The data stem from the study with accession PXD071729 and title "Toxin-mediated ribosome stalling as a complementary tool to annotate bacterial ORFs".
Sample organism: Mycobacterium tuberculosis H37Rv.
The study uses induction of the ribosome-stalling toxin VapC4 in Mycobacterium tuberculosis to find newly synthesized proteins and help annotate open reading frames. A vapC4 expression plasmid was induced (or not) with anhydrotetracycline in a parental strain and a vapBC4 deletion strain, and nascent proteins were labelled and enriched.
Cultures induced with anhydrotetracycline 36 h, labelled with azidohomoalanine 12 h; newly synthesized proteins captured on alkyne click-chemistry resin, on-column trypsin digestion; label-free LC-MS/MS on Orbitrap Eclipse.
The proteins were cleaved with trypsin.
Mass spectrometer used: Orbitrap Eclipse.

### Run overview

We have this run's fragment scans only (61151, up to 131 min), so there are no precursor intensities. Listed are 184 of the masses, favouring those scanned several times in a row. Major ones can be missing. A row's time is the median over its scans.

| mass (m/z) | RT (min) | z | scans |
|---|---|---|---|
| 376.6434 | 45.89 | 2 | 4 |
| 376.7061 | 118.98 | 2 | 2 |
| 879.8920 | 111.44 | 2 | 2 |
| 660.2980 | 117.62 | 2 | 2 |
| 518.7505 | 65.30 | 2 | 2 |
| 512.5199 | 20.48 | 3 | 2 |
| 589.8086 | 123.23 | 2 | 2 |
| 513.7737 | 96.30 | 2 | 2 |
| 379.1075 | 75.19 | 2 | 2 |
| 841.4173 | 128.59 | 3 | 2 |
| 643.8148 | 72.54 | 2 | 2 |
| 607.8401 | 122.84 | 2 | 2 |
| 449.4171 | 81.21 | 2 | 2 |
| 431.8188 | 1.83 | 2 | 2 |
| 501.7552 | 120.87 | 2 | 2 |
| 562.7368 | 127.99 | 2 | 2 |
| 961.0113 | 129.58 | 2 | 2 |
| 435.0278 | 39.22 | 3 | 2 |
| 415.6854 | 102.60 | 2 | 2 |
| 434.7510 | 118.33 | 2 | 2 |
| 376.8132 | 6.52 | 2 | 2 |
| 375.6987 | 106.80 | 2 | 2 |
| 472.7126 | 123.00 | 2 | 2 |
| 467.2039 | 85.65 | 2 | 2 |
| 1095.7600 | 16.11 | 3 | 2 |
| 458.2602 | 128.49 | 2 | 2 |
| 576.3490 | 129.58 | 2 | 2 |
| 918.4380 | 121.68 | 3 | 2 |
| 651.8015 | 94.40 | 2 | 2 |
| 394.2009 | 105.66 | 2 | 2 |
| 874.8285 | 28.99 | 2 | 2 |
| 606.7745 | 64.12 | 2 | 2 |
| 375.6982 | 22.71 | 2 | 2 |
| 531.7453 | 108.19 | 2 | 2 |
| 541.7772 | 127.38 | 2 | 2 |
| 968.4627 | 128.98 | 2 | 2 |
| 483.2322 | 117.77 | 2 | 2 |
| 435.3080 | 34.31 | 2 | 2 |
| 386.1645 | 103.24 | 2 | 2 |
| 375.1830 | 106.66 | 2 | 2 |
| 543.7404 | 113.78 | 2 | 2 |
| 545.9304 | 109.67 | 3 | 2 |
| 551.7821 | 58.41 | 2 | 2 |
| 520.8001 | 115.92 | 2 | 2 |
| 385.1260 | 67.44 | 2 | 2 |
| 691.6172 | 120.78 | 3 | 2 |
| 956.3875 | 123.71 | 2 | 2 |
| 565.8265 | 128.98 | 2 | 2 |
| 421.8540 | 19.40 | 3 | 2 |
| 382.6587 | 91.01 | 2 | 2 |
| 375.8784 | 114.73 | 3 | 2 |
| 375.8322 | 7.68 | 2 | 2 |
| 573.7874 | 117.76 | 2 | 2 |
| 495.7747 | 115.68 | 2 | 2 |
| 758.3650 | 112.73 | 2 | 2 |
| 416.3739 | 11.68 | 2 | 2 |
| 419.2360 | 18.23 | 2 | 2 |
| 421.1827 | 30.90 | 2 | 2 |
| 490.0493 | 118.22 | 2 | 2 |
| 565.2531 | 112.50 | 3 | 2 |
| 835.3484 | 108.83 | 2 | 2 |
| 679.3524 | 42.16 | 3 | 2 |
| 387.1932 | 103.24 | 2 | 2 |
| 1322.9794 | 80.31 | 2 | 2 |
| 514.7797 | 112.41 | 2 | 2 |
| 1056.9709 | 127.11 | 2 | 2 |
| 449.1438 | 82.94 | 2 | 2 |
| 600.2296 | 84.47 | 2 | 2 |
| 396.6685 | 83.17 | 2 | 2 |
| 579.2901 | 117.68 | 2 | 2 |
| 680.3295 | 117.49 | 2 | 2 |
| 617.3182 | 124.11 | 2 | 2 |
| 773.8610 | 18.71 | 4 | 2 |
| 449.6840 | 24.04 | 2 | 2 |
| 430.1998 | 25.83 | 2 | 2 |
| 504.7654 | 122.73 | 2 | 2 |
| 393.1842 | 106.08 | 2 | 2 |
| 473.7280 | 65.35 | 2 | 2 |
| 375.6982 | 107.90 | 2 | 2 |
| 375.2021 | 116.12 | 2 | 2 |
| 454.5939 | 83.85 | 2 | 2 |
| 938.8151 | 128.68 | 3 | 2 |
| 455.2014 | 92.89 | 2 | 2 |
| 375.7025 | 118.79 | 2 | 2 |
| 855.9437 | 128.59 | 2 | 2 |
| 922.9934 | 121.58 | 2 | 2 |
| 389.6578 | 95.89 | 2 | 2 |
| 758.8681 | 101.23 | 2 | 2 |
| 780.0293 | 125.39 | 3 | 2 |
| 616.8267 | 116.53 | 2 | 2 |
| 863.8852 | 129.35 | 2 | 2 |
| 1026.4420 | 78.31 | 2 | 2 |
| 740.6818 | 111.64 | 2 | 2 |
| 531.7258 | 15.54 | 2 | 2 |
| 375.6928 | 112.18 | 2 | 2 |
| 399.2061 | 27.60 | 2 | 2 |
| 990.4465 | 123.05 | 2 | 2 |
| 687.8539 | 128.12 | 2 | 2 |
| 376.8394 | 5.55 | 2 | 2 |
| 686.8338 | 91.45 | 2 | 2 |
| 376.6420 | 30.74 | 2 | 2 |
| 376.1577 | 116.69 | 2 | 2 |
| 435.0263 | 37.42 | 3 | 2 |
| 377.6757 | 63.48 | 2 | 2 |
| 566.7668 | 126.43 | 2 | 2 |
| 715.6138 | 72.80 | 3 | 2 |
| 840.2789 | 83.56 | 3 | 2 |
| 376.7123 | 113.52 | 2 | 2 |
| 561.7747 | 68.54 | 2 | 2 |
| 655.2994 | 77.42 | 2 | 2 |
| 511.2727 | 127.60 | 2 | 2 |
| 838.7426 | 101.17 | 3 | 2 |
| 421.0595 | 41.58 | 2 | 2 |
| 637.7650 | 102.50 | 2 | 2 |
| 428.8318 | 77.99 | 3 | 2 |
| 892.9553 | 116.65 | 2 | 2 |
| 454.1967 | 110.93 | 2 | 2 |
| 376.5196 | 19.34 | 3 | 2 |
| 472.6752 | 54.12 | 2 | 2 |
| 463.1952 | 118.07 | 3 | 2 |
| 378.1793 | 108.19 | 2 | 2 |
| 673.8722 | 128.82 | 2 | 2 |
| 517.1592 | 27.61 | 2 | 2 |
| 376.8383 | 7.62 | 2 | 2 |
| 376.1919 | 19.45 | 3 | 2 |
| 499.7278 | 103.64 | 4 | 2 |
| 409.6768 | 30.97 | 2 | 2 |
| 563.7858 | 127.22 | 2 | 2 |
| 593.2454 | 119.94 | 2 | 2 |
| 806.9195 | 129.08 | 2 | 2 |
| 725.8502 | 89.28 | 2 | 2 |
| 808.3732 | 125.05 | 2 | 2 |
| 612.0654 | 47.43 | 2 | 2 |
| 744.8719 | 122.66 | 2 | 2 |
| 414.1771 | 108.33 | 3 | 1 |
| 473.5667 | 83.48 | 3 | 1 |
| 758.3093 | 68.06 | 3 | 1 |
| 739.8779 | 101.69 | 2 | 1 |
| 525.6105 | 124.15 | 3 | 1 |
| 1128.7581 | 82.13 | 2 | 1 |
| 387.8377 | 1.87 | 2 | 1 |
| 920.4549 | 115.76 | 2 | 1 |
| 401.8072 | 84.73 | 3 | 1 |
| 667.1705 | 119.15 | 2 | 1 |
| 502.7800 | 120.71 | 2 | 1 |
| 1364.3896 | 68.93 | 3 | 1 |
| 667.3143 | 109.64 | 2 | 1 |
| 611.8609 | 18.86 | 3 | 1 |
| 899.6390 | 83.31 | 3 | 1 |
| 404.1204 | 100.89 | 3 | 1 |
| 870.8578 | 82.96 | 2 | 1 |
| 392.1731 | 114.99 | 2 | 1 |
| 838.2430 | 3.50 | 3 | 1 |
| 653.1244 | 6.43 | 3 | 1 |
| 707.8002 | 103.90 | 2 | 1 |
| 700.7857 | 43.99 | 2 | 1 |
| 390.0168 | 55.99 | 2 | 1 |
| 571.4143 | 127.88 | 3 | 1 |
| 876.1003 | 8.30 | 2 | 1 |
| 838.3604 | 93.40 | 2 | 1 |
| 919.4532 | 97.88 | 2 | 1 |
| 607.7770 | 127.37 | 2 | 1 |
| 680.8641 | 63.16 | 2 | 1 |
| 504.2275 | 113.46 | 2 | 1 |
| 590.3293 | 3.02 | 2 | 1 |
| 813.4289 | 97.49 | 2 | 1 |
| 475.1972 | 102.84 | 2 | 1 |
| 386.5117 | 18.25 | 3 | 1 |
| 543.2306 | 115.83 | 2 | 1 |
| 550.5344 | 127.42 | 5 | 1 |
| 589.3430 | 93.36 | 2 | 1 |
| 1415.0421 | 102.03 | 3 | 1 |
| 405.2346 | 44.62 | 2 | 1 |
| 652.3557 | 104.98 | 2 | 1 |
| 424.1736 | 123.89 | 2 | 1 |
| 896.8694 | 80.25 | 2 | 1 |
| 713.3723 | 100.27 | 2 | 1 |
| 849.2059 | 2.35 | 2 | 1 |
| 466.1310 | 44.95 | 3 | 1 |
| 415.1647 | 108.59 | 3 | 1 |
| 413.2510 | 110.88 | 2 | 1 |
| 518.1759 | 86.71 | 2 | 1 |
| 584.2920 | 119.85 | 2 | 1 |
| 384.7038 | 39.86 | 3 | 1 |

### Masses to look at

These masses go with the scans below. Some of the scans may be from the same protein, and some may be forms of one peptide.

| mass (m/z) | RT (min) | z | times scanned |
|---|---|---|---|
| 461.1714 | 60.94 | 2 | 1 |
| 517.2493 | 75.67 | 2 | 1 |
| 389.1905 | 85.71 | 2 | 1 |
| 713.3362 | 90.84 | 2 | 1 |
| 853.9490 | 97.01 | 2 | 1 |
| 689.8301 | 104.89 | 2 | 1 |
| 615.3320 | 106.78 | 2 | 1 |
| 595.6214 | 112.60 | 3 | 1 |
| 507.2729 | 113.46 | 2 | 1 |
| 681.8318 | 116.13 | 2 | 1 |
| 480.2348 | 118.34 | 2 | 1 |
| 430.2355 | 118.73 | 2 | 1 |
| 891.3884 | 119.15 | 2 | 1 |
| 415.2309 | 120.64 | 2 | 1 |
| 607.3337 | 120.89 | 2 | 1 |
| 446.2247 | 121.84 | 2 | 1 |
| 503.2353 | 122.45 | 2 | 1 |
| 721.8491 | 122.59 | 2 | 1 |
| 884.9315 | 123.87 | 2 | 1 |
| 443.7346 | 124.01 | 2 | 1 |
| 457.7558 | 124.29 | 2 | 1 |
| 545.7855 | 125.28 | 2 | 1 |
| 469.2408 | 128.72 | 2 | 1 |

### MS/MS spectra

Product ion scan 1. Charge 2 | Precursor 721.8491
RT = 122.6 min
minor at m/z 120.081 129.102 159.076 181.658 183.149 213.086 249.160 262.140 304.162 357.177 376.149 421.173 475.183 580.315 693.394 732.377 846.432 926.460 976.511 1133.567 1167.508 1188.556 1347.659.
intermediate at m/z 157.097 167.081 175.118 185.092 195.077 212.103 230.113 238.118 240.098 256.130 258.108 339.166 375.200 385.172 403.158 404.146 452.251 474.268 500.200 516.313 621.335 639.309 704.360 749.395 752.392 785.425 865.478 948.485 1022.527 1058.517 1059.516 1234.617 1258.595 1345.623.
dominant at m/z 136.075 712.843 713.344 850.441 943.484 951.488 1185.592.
Fragment annotation: 175.118 y(1); 304.162 y(2); 375.200 y(3); 474.268 y(4); 621.335 y(5); 749.395 y(6); 850.441 y(7); 951.488 y(8); 1022.527 y(9); 1185.592 y(10); 258.108 b(2); 421.173 b(3); 240.098 b(2)-H2O; 403.158 b(3)-H2O; 404.146 b(3)-NH3; 475.183 b(4)-NH3; 230.113 a(2); 712.843 precursor-H2O²⁺; 120.081 immonium F; 136.075 immonium Y; 713.344 precursor-H2O²⁺ M+1
Call: QEYATTQFVAER [99%]
Protein: Possible N-acyl-L-amino acid amidohydrolase AmiA1 (N-acyl-L-amino acid aminohydrolase) (amiA1, L7N663)

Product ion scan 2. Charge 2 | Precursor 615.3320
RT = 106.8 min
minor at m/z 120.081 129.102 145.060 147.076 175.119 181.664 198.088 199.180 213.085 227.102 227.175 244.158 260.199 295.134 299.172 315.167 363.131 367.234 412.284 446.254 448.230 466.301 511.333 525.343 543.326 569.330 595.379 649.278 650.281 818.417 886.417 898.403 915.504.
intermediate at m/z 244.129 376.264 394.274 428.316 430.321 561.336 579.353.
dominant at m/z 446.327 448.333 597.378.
Fragment annotation: 147.076 y(1); 244.129 y(2); 315.167 y(3); 818.417 y(8); 227.175 b(2); 525.343 b(5); 915.504 b(9); 227.102 y(2)-NH3; 199.180 a(2)
Call: LLGQLVGSM(+15.99)APQ [90%]
Protein: Alpha-keto-acid decarboxylase (kdc, P9WG37)

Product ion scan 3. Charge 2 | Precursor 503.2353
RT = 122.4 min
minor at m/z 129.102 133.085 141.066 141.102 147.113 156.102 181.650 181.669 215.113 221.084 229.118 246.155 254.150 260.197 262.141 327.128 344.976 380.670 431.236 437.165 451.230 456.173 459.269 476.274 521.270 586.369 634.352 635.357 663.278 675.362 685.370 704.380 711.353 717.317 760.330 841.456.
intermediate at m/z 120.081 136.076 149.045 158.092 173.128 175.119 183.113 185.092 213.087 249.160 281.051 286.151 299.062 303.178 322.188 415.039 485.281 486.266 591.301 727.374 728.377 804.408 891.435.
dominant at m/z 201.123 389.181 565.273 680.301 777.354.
Fragment annotation: 175.119 y(1); 322.188 y(2); 451.230 y(3); 565.273 y(4); 680.301 y(5); 777.354 y(6); 389.181 y(6)²⁺; 229.118 b(2); 158.092 y(1)-NH3; 663.278 y(5)-NH3; 760.330 y(6)-NH3; 380.670 y(6)-NH3²⁺; 201.123 a(2); 185.092 internal-PD-CO; 213.087 internal-PD; 327.128 internal-PDN; 456.173 internal-PDNE; 120.081 immonium F
Call: DIPDNEFR [99%]
Protein: ESX-5 secretion-associated protein EspG5 (espG5, O53943)

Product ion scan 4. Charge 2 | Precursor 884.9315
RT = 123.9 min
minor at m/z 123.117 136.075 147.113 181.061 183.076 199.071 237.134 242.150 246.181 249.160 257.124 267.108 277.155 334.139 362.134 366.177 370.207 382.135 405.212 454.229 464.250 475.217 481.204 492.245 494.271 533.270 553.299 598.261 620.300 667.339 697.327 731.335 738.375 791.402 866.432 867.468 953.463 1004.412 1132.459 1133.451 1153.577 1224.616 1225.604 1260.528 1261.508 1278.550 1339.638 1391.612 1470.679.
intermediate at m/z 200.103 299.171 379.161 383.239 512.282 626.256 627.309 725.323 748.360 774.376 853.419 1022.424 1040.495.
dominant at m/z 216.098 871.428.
Fragment annotation: 147.113 y(1); 454.229 y(4); 553.299 y(5); 667.339 y(6); 738.375 y(7); 866.432 y(8); 953.463 y(9); 1040.495 y(10); 1153.577 y(11); 1224.616 y(12); 1339.638 y(13); 1470.679 y(14); 200.103 b(2); 299.171 b(3); 183.076 b(2)-NH3; 598.261 b(6)-H2O; 136.075 immonium Y
Call: AQVMDALSSQANVSGYK [99%]
Protein: NAD(P) transhydrogenase subunit alpha part 1 (pntAa, P96832)

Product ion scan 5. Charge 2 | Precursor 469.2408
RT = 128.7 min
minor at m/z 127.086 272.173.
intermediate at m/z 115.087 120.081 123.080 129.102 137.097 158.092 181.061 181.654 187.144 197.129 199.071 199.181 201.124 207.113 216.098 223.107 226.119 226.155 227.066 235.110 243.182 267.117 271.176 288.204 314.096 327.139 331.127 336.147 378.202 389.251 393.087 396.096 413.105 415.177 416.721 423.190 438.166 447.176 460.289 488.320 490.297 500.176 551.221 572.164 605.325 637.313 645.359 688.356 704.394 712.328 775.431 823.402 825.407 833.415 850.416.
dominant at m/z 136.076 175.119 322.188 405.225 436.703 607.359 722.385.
Fragment annotation: 175.119 y(1); 288.204 y(2); 389.251 y(3); 460.289 y(4); 607.359 y(5); 722.385 y(6); 216.098 b(2); 331.127 b(3); 158.092 y(1)-NH3; 271.176 y(2)-NH3; 833.415 y(7)-NH3; 416.721 y(7)-H2O²⁺; 199.071 b(2)-NH3; 314.096 b(3)-NH3; 120.081 immonium F
Call: SQDFATLR [99%]
Protein: 1-deoxy-D-xylulose-5-phosphate synthase (dxs, P9WNS3)

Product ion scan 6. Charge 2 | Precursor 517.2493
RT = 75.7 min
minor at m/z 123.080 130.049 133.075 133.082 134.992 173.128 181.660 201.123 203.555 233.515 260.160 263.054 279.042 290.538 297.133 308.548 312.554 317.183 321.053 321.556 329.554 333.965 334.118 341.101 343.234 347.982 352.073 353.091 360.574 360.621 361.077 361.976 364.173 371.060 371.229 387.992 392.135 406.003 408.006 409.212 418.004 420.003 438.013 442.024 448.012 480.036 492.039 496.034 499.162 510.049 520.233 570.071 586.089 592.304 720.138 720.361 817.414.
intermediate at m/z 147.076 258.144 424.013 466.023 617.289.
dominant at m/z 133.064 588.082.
Fragment annotation: 592.304 y(5); 720.361 y(6); 817.414 y(7); 409.212 y(7)²⁺
Call: TDPQTQSTR [90%]
Protein: NAD(P) transhydrogenase subunit alpha part 1 (pntAa, P96832)

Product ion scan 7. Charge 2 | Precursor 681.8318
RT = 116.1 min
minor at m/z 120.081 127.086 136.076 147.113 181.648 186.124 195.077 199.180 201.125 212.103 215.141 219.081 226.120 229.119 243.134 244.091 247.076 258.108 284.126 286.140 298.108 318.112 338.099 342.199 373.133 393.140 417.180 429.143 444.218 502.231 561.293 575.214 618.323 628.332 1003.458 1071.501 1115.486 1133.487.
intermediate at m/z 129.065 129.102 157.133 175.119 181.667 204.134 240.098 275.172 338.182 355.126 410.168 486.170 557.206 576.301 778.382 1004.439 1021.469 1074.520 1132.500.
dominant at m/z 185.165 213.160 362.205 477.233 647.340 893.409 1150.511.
Fragment annotation: 147.113 y(1); 204.134 y(2); 275.172 y(3); 362.205 y(4); 477.233 y(5); 576.301 y(6); 647.340 y(7); 778.382 y(8); 893.409 y(9); 1021.469 y(10); 1150.511 y(11); 213.160 b(2); 342.199 b(3); 129.102 y(1)-H2O; 186.124 y(2)-H2O; 1003.458 y(10)-H2O; 1004.439 y(10)-NH3; 502.231 y(10)-H2O²⁺; 1132.500 y(11)-H2O; 1133.487 y(11)-NH3; 185.165 a(2); 129.065 internal-AG; 215.141 internal-IE-CO; 219.081 internal-DM-CO; 240.098 internal-EQ-H2O; 243.134 internal-IE; 247.076 internal-DM; 258.108 internal-EQ; 286.140 internal-AVD; 318.112 internal-DMA; 417.180 internal-DMAV
Call: VIEQDMAVDSAGK [99%]
Protein: Calcium dodecin (secE2, Q6MX43)

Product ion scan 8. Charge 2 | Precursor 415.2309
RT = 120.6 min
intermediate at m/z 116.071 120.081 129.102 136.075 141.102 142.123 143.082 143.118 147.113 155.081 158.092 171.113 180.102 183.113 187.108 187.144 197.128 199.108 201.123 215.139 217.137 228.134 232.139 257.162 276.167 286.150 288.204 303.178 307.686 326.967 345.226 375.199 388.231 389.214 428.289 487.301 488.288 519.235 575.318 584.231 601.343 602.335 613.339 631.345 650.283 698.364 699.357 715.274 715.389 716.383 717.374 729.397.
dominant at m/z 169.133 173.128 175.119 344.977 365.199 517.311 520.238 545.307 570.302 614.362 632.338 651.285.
Fragment annotation: 175.119 y(1); 375.199 y(3); 488.288 y(4); 545.307 y(5); 286.150 y(2)-H2O; 158.092 a(3)
Call: AGGVGIAER [85%] or VPGSVVDR via the M+1 peak [5%]
The fragments do not clearly separate these candidates.
Protein: Uncharacterized protein Rv2047c (Rv2047c, P9WIH5)

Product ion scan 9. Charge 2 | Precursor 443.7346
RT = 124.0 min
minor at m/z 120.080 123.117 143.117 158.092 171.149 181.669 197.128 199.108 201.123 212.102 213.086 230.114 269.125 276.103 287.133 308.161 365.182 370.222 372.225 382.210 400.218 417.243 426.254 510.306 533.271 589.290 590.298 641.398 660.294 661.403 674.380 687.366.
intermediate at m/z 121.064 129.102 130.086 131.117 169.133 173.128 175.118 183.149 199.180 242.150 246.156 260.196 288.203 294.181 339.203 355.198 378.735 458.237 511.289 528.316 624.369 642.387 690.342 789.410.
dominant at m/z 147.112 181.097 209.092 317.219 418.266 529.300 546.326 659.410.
Fragment annotation: 175.118 y(1); 288.203 y(2); 417.243 y(3); 589.290 y(5); 690.342 y(6); 789.410 y(7); 197.128 b(2); 355.198 b(4); 158.092 y(1)-NH3; 400.218 y(3)-NH3; 169.133 a(2)
Call: PVTGDELR [90%]
Protein: Phosphoribosylformylglycinamidine synthase subunit PurL (purL, P9WHL7)

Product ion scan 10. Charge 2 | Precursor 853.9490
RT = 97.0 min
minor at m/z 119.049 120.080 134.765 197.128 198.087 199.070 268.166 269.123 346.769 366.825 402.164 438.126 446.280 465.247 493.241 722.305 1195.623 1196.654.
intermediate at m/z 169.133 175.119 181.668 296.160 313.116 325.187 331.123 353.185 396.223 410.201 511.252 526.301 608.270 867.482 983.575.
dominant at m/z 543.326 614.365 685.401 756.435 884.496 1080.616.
Fragment annotation: none made
Call: no confident match

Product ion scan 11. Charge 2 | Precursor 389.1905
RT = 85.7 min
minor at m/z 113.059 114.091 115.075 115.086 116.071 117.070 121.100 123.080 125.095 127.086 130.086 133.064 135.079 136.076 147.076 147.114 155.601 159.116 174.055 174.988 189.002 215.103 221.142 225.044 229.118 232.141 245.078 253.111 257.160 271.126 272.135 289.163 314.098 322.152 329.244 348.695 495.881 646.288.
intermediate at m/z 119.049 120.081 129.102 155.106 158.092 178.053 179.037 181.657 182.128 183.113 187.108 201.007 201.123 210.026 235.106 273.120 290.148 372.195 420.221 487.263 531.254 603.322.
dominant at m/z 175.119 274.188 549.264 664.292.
Fragment annotation: 175.119 y(1); 232.141 y(2); 420.221 y(4); 549.264 y(5); 664.292 y(6); 229.118 b(2); 158.092 y(1)-NH3; 531.254 y(5)-H2O; 201.123 a(2)
Call: IDESTGR [98%]
Protein: Phosphoribosylformylglycinamidine synthase subunit PurL (purL, P9WHL7)

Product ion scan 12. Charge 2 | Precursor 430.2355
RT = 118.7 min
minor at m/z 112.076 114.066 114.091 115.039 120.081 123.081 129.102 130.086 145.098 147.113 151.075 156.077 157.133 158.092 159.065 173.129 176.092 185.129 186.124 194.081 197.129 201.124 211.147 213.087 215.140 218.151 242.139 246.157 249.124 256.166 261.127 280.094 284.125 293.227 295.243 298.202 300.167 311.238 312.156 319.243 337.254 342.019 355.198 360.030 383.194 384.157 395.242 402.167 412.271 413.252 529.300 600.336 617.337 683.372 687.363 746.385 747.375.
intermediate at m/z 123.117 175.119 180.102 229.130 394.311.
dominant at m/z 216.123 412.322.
Fragment annotation: 175.119 y(1); 246.157 y(2); 529.300 y(5); 600.336 y(6); 158.092 y(1)-NH3; 229.130 y(2)-NH3; 145.098 a(2)
Call: ATSAPVSAR [50%] or LTTNPSAR [10%] or another sequence or form [40%]
The fragments do not clearly separate these candidates.
Protein: Uncharacterized protein (ERS007661_03336, A0A655ARE9), if the peptide is right

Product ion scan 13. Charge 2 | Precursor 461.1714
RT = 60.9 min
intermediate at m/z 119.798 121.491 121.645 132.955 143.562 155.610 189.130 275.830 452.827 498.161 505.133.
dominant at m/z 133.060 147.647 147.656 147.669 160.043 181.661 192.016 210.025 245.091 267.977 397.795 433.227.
Fragment annotation: none made
Call: no confident match

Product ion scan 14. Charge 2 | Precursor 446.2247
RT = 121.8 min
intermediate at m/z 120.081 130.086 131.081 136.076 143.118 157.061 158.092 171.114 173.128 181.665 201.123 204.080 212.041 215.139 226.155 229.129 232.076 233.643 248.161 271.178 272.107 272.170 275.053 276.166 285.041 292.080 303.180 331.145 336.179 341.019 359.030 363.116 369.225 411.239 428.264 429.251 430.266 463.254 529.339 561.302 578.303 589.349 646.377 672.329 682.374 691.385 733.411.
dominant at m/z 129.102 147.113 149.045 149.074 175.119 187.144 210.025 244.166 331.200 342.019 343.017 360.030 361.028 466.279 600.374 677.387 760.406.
Fragment annotation: 147.113 y(1); 244.166 y(2); 331.200 y(3); 430.266 y(4); 529.339 y(5); 600.374 y(6); 760.406 y(7); 292.080 b(2); 363.116 b(3); 129.102 y(1)-H2O; 130.086 y(1)-NH3; 226.155 y(2)-H2O; 331.145 internal-C(+57.02)AV
Call: MC(+57.02)AVVSPK [99%]
Protein: Phosphoribosylformylglycinamidine synthase subunit PurL (purL, P9WHL7)

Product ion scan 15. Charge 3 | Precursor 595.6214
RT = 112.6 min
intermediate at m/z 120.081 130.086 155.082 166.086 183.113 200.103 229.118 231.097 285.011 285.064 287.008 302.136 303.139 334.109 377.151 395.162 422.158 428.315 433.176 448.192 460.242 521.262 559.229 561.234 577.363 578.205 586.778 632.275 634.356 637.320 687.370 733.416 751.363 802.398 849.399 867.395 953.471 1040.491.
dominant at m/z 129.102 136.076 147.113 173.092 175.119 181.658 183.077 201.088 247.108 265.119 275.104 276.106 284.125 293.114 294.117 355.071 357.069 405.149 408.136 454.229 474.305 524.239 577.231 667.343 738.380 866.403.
Compared with scan 4, the neutral mass is about 15.99 Da heavier. Shared peaks include that scan's b(2), y(1), y(4), y(6), y(7), y(9) and y(10).
Fragment annotation: 147.113 y(1); 454.229 y(4); 667.343 y(6); 738.380 y(7); 953.471 y(9); 1040.491 y(10); 200.103 b(2); 561.234 b(5); 632.275 b(6); 129.102 y(1)-H2O; 130.086 y(1)-NH3; 849.399 y(8)-NH3; 183.077 b(2)-NH3; 334.109 internal-M(+15.99)DA; 433.176 internal-VM(+15.99)DA; 136.076 immonium Y
Call: AQVM(+15.99)DALSSQANVSGYK [99%]
Protein: NAD(P) transhydrogenase subunit alpha part 1 (pntAa, P96832)

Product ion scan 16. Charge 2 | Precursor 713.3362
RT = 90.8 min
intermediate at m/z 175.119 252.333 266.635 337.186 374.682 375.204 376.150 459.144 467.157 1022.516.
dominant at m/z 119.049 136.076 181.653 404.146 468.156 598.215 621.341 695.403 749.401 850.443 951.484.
Relative to scan 1, the neutral mass is about 17.03 Da lighter. The peaks in common include that scan's y(1), y(3), y(5), y(6), y(7), y(8) and y(9). Shifted by that mass: that scan's b(3) to 404.146.
Fragment annotation: 175.119 y(1); 375.204 y(3); 621.341 y(5); 749.401 y(6); 850.443 y(7); 951.484 y(8); 1022.516 y(9); 404.146 b(3); 376.150 a(3); 136.076 immonium Y
Call: (-17.03)-QEYATTQFVAER [99%]
Protein: Possible N-acyl-L-amino acid amidohydrolase AmiA1 (N-acyl-L-amino acid aminohydrolase) (amiA1, L7N663)

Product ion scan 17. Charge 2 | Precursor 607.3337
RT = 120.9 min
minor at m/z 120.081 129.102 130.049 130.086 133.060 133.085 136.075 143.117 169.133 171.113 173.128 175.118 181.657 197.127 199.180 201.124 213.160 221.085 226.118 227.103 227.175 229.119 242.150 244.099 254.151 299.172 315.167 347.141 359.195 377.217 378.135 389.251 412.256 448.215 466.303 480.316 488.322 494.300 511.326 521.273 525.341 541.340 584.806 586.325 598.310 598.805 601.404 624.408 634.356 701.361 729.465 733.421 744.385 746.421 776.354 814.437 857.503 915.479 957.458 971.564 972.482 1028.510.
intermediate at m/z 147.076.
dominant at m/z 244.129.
Against scan 2, this peptide measures about 16.00 Da lighter. Recurring here: that scan's b(2), b(5), y(1), y(2) and y(3).
Fragment annotation: 147.076 y(1); 244.129 y(2); 315.167 y(3); 227.175 b(2); 412.256 b(4); 525.341 b(5); 624.408 b(6); 130.049 y(1)-NH3; 226.118 y(2)-H2O; 227.103 y(2)-NH3; 199.180 a(2); 143.117 internal-LG-CO; 171.113 internal-LG; 213.160 internal-LV; 242.150 internal-QL; 299.172 internal-LGQ; 347.141 internal-GSMA
Call: LLGQLVGSMAPQ [99%]
Protein: Alpha-keto-acid decarboxylase (kdc, P9WG37)

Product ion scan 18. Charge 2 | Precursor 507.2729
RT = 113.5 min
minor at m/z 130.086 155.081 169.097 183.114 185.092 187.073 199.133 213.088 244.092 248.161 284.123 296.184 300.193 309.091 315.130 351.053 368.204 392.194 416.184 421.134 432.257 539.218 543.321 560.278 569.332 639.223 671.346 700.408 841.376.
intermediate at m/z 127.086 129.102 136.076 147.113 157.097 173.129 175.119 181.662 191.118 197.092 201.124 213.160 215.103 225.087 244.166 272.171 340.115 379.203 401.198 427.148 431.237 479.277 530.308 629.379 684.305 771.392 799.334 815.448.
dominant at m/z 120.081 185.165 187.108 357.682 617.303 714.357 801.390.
Fragment annotation: 175.119 y(1); 431.237 y(3); 560.278 y(4); 617.303 y(5); 714.357 y(6); 357.682 y(6)²⁺; 801.390 y(7); 401.198 y(7)²⁺; 213.160 b(2); 300.193 b(3); 392.194 y(7)-H2O²⁺; 185.165 a(2); 284.123 internal-PGE; 315.130 internal-GEQ
Call: VLSPGEQQR [99%]
Protein: Hydrophilic compounds import ATP-binding/permease protein BacA (bacA, P9WQI9)

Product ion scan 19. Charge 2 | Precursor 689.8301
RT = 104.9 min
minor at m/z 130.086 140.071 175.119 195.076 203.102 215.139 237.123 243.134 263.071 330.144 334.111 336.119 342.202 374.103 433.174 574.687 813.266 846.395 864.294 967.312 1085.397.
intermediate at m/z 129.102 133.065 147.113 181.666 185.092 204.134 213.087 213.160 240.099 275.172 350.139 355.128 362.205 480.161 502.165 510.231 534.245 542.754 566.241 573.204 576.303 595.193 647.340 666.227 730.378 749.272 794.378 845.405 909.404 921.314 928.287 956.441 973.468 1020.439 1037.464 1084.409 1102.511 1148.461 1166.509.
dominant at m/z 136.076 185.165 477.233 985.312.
Compared with scan 7, the neutral mass is about 16.00 Da heavier. The peaks in common include scan 7's b(3), y(1), y(2), y(3), y(4), y(5), y(6) and y(7). Moved by the same mass: scan 7's y(8) to 794.378, y(9) to 909.404, y(10) to 1037.464, y(11) to 1166.509.
Fragment annotation: 147.113 y(1); 204.134 y(2); 275.172 y(3); 362.205 y(4); 477.233 y(5); 576.303 y(6); 647.340 y(7); 794.378 y(8); 909.404 y(9); 1037.464 y(10); 1166.509 y(11); 213.160 b(2); 342.202 b(3); 129.102 y(1)-H2O; 130.086 y(1)-NH3; 730.378 y(8)-CH4SO; 845.405 y(9)-CH4SO; 973.468 y(10)-CH4SO; 1020.439 y(10)-NH3; 510.231 y(10)-H2O²⁺; 1102.511 y(11)-CH4SO; 185.165 a(2); 215.139 internal-IE-CO; 243.134 internal-IE; 263.071 internal-DM(+15.99); 334.111 internal-DM(+15.99)A
Call: VIEQDM(+15.99)AVDSAGK [99%]
Protein: Calcium dodecin (secE2, Q6MX43)

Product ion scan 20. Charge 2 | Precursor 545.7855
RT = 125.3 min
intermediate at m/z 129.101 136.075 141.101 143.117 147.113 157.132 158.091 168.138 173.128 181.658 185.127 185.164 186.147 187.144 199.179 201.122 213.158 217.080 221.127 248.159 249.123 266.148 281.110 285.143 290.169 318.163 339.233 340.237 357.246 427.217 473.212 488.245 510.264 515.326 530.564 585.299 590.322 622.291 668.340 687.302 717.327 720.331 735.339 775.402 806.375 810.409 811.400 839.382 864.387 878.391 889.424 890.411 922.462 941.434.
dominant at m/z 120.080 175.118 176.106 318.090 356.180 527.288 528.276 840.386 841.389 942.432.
Fragment annotation: 175.118 y(1); 590.322 y(5); 775.402 y(7); 922.462 y(8); 510.264 y(9)²⁺; 158.091 y(1)-NH3; 811.400 b(8)-H2O; 141.101 a(2); 120.080 immonium F
Call: APFGQVTQSR [99%]
Protein: Putative lipoprotein LprH (lprH, P9WK43)

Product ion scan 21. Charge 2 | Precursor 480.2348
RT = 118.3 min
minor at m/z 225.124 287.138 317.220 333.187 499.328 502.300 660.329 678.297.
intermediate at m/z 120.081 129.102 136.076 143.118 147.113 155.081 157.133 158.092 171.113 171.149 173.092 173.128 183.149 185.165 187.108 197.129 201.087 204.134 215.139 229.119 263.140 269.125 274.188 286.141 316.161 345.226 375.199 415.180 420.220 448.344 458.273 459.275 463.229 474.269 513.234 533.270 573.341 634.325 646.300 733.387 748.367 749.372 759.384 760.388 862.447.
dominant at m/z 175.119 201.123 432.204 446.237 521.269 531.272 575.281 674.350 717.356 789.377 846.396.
Fragment annotation: 175.119 y(1); 432.204 y(3); 531.272 y(4); 646.300 y(5); 759.384 y(6); 201.087 b(2); 158.092 y(1)-NH3; 415.180 y(3)-NH3; 173.092 a(2)
Call: AEIDVPC(+57.02)R [99%]
Protein: 1-deoxy-D-xylulose-5-phosphate synthase (dxs, P9WNS3)
Probable co-eluting peptide: IGDVEAAER/2 at m/z 480.24, with 171.113 b(2); 286.141 b(3); 375.199 y(3); 446.237 y(4); 575.281 y(5); 674.350 y(6); 789.377 y(7); 846.396 y(8)

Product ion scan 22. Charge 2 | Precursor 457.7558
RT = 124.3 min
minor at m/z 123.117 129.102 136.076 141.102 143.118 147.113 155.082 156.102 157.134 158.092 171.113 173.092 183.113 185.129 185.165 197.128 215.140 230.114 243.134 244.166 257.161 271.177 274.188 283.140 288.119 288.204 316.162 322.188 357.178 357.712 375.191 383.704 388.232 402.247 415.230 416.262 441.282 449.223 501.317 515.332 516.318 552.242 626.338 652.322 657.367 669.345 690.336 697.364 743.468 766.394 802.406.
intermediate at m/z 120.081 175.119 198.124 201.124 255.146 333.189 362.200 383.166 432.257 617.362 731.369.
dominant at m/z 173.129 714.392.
Fragment annotation: 175.119 y(1); 432.257 y(4); 669.345 b(7); 158.092 y(1)-NH3; 415.230 y(4)-NH3; 652.322 b(7)-NH3
Call: IQPSGSVAR [85%] or another sequence or form [15%]
Protein: Transcriptional regulator FurA (furA, P9WN87)
Probable co-eluting peptide: LADDIAAAR/2 at m/z 458.25, with 185.129 b(2); 388.232 y(4); 501.317 y(5); 731.369 y(7); 802.406 y(8)

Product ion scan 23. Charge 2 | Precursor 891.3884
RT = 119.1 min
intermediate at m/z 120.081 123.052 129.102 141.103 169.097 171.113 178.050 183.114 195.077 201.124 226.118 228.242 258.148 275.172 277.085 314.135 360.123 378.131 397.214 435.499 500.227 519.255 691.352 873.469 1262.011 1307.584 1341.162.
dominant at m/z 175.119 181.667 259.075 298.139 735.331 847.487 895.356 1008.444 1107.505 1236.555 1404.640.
Fragment annotation: 175.119 y(1); 519.255 y(4); 735.331 y(6); 895.356 y(7); 1008.444 y(8); 1107.505 y(9); 1236.555 y(10); 1307.584 y(11); 1404.640 y(12); 277.085 b(2); 378.131 b(3); 259.075 b(2)-H2O; 314.135 b(3)-CH4SO; 360.123 b(3)-H2O; 141.103 internal-PA-CO; 169.097 internal-PA; 298.139 internal-PAE
Call: EM(+15.99)TPAEVLC(+57.02)SESQER [99%]
Protein: Phosphoribosylformylglycinamidine synthase subunit PurL (purL, P9WHL7)

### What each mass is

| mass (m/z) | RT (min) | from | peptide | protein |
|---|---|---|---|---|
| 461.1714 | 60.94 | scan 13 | unlabelled | - |
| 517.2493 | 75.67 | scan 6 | TDPQTQSTR | pntAa |
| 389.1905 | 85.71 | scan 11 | IDESTGR | purL |
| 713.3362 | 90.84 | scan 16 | (-17.03)-QEYATTQFVAER | amiA1 |
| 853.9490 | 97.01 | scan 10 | unlabelled | - |
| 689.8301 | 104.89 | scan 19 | VIEQDM(+15.99)AVDSAGK | secE2 |
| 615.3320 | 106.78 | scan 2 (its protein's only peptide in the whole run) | LLGQLVGSM(+15.99)APQ | kdc (rests on one peptide) |
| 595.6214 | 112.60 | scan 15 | AQVM(+15.99)DALSSQANVSGYK | pntAa |
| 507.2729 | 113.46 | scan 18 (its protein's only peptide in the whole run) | VLSPGEQQR | bacA (rests on one peptide) |
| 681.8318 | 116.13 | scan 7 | VIEQDMAVDSAGK | secE2 |
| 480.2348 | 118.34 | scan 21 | AEIDVPC(+57.02)R | dxs |
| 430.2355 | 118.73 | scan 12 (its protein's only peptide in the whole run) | ATSAPVSAR (only a guess) | Uncharacterized protein (A0A655ARE9), if the peptide is right (rests on one peptide) |
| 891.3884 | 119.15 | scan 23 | EM(+15.99)TPAEVLC(+57.02)SESQER | purL |
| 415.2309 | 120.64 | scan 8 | AGGVGIAER | Rv2047c |
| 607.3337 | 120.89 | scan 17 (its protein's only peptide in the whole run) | LLGQLVGSMAPQ | kdc (rests on one peptide) |
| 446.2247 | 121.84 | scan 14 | MC(+57.02)AVVSPK | purL |
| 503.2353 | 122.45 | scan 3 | DIPDNEFR | espG5 |
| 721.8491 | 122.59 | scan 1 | QEYATTQFVAER | amiA1 |
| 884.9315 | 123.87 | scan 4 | AQVMDALSSQANVSGYK | pntAa |
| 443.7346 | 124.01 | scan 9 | PVTGDELR | purL |
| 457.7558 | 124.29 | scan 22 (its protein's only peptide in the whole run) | IQPSGSVAR | furA (rests on one peptide) |
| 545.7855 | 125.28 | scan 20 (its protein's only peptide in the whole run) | APFGQVTQSR | lprH (rests on one peptide) |
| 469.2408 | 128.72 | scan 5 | SQDFATLR | dxs |

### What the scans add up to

- Scans 4, 6 and 15: 2 peptides of NAD(P) transhydrogenase subunit alpha part 1 (pntAa, P96832). These scans cover residues 2-10 and 129-145 of its 366 residues.
- Scans 5 and 21: 2 peptides of 1-deoxy-D-xylulose-5-phosphate synthase (dxs, P9WNS3). These scans cover residues 83-90 and 577-584 of its 638 residues.
- Scans 9, 11, 14 and 23: 4 peptides of Phosphoribosylformylglycinamidine synthase subunit PurL (purL, P9WHL7). These scans cover residues 326-348, 424-431 and 474-480 of its 766 residues.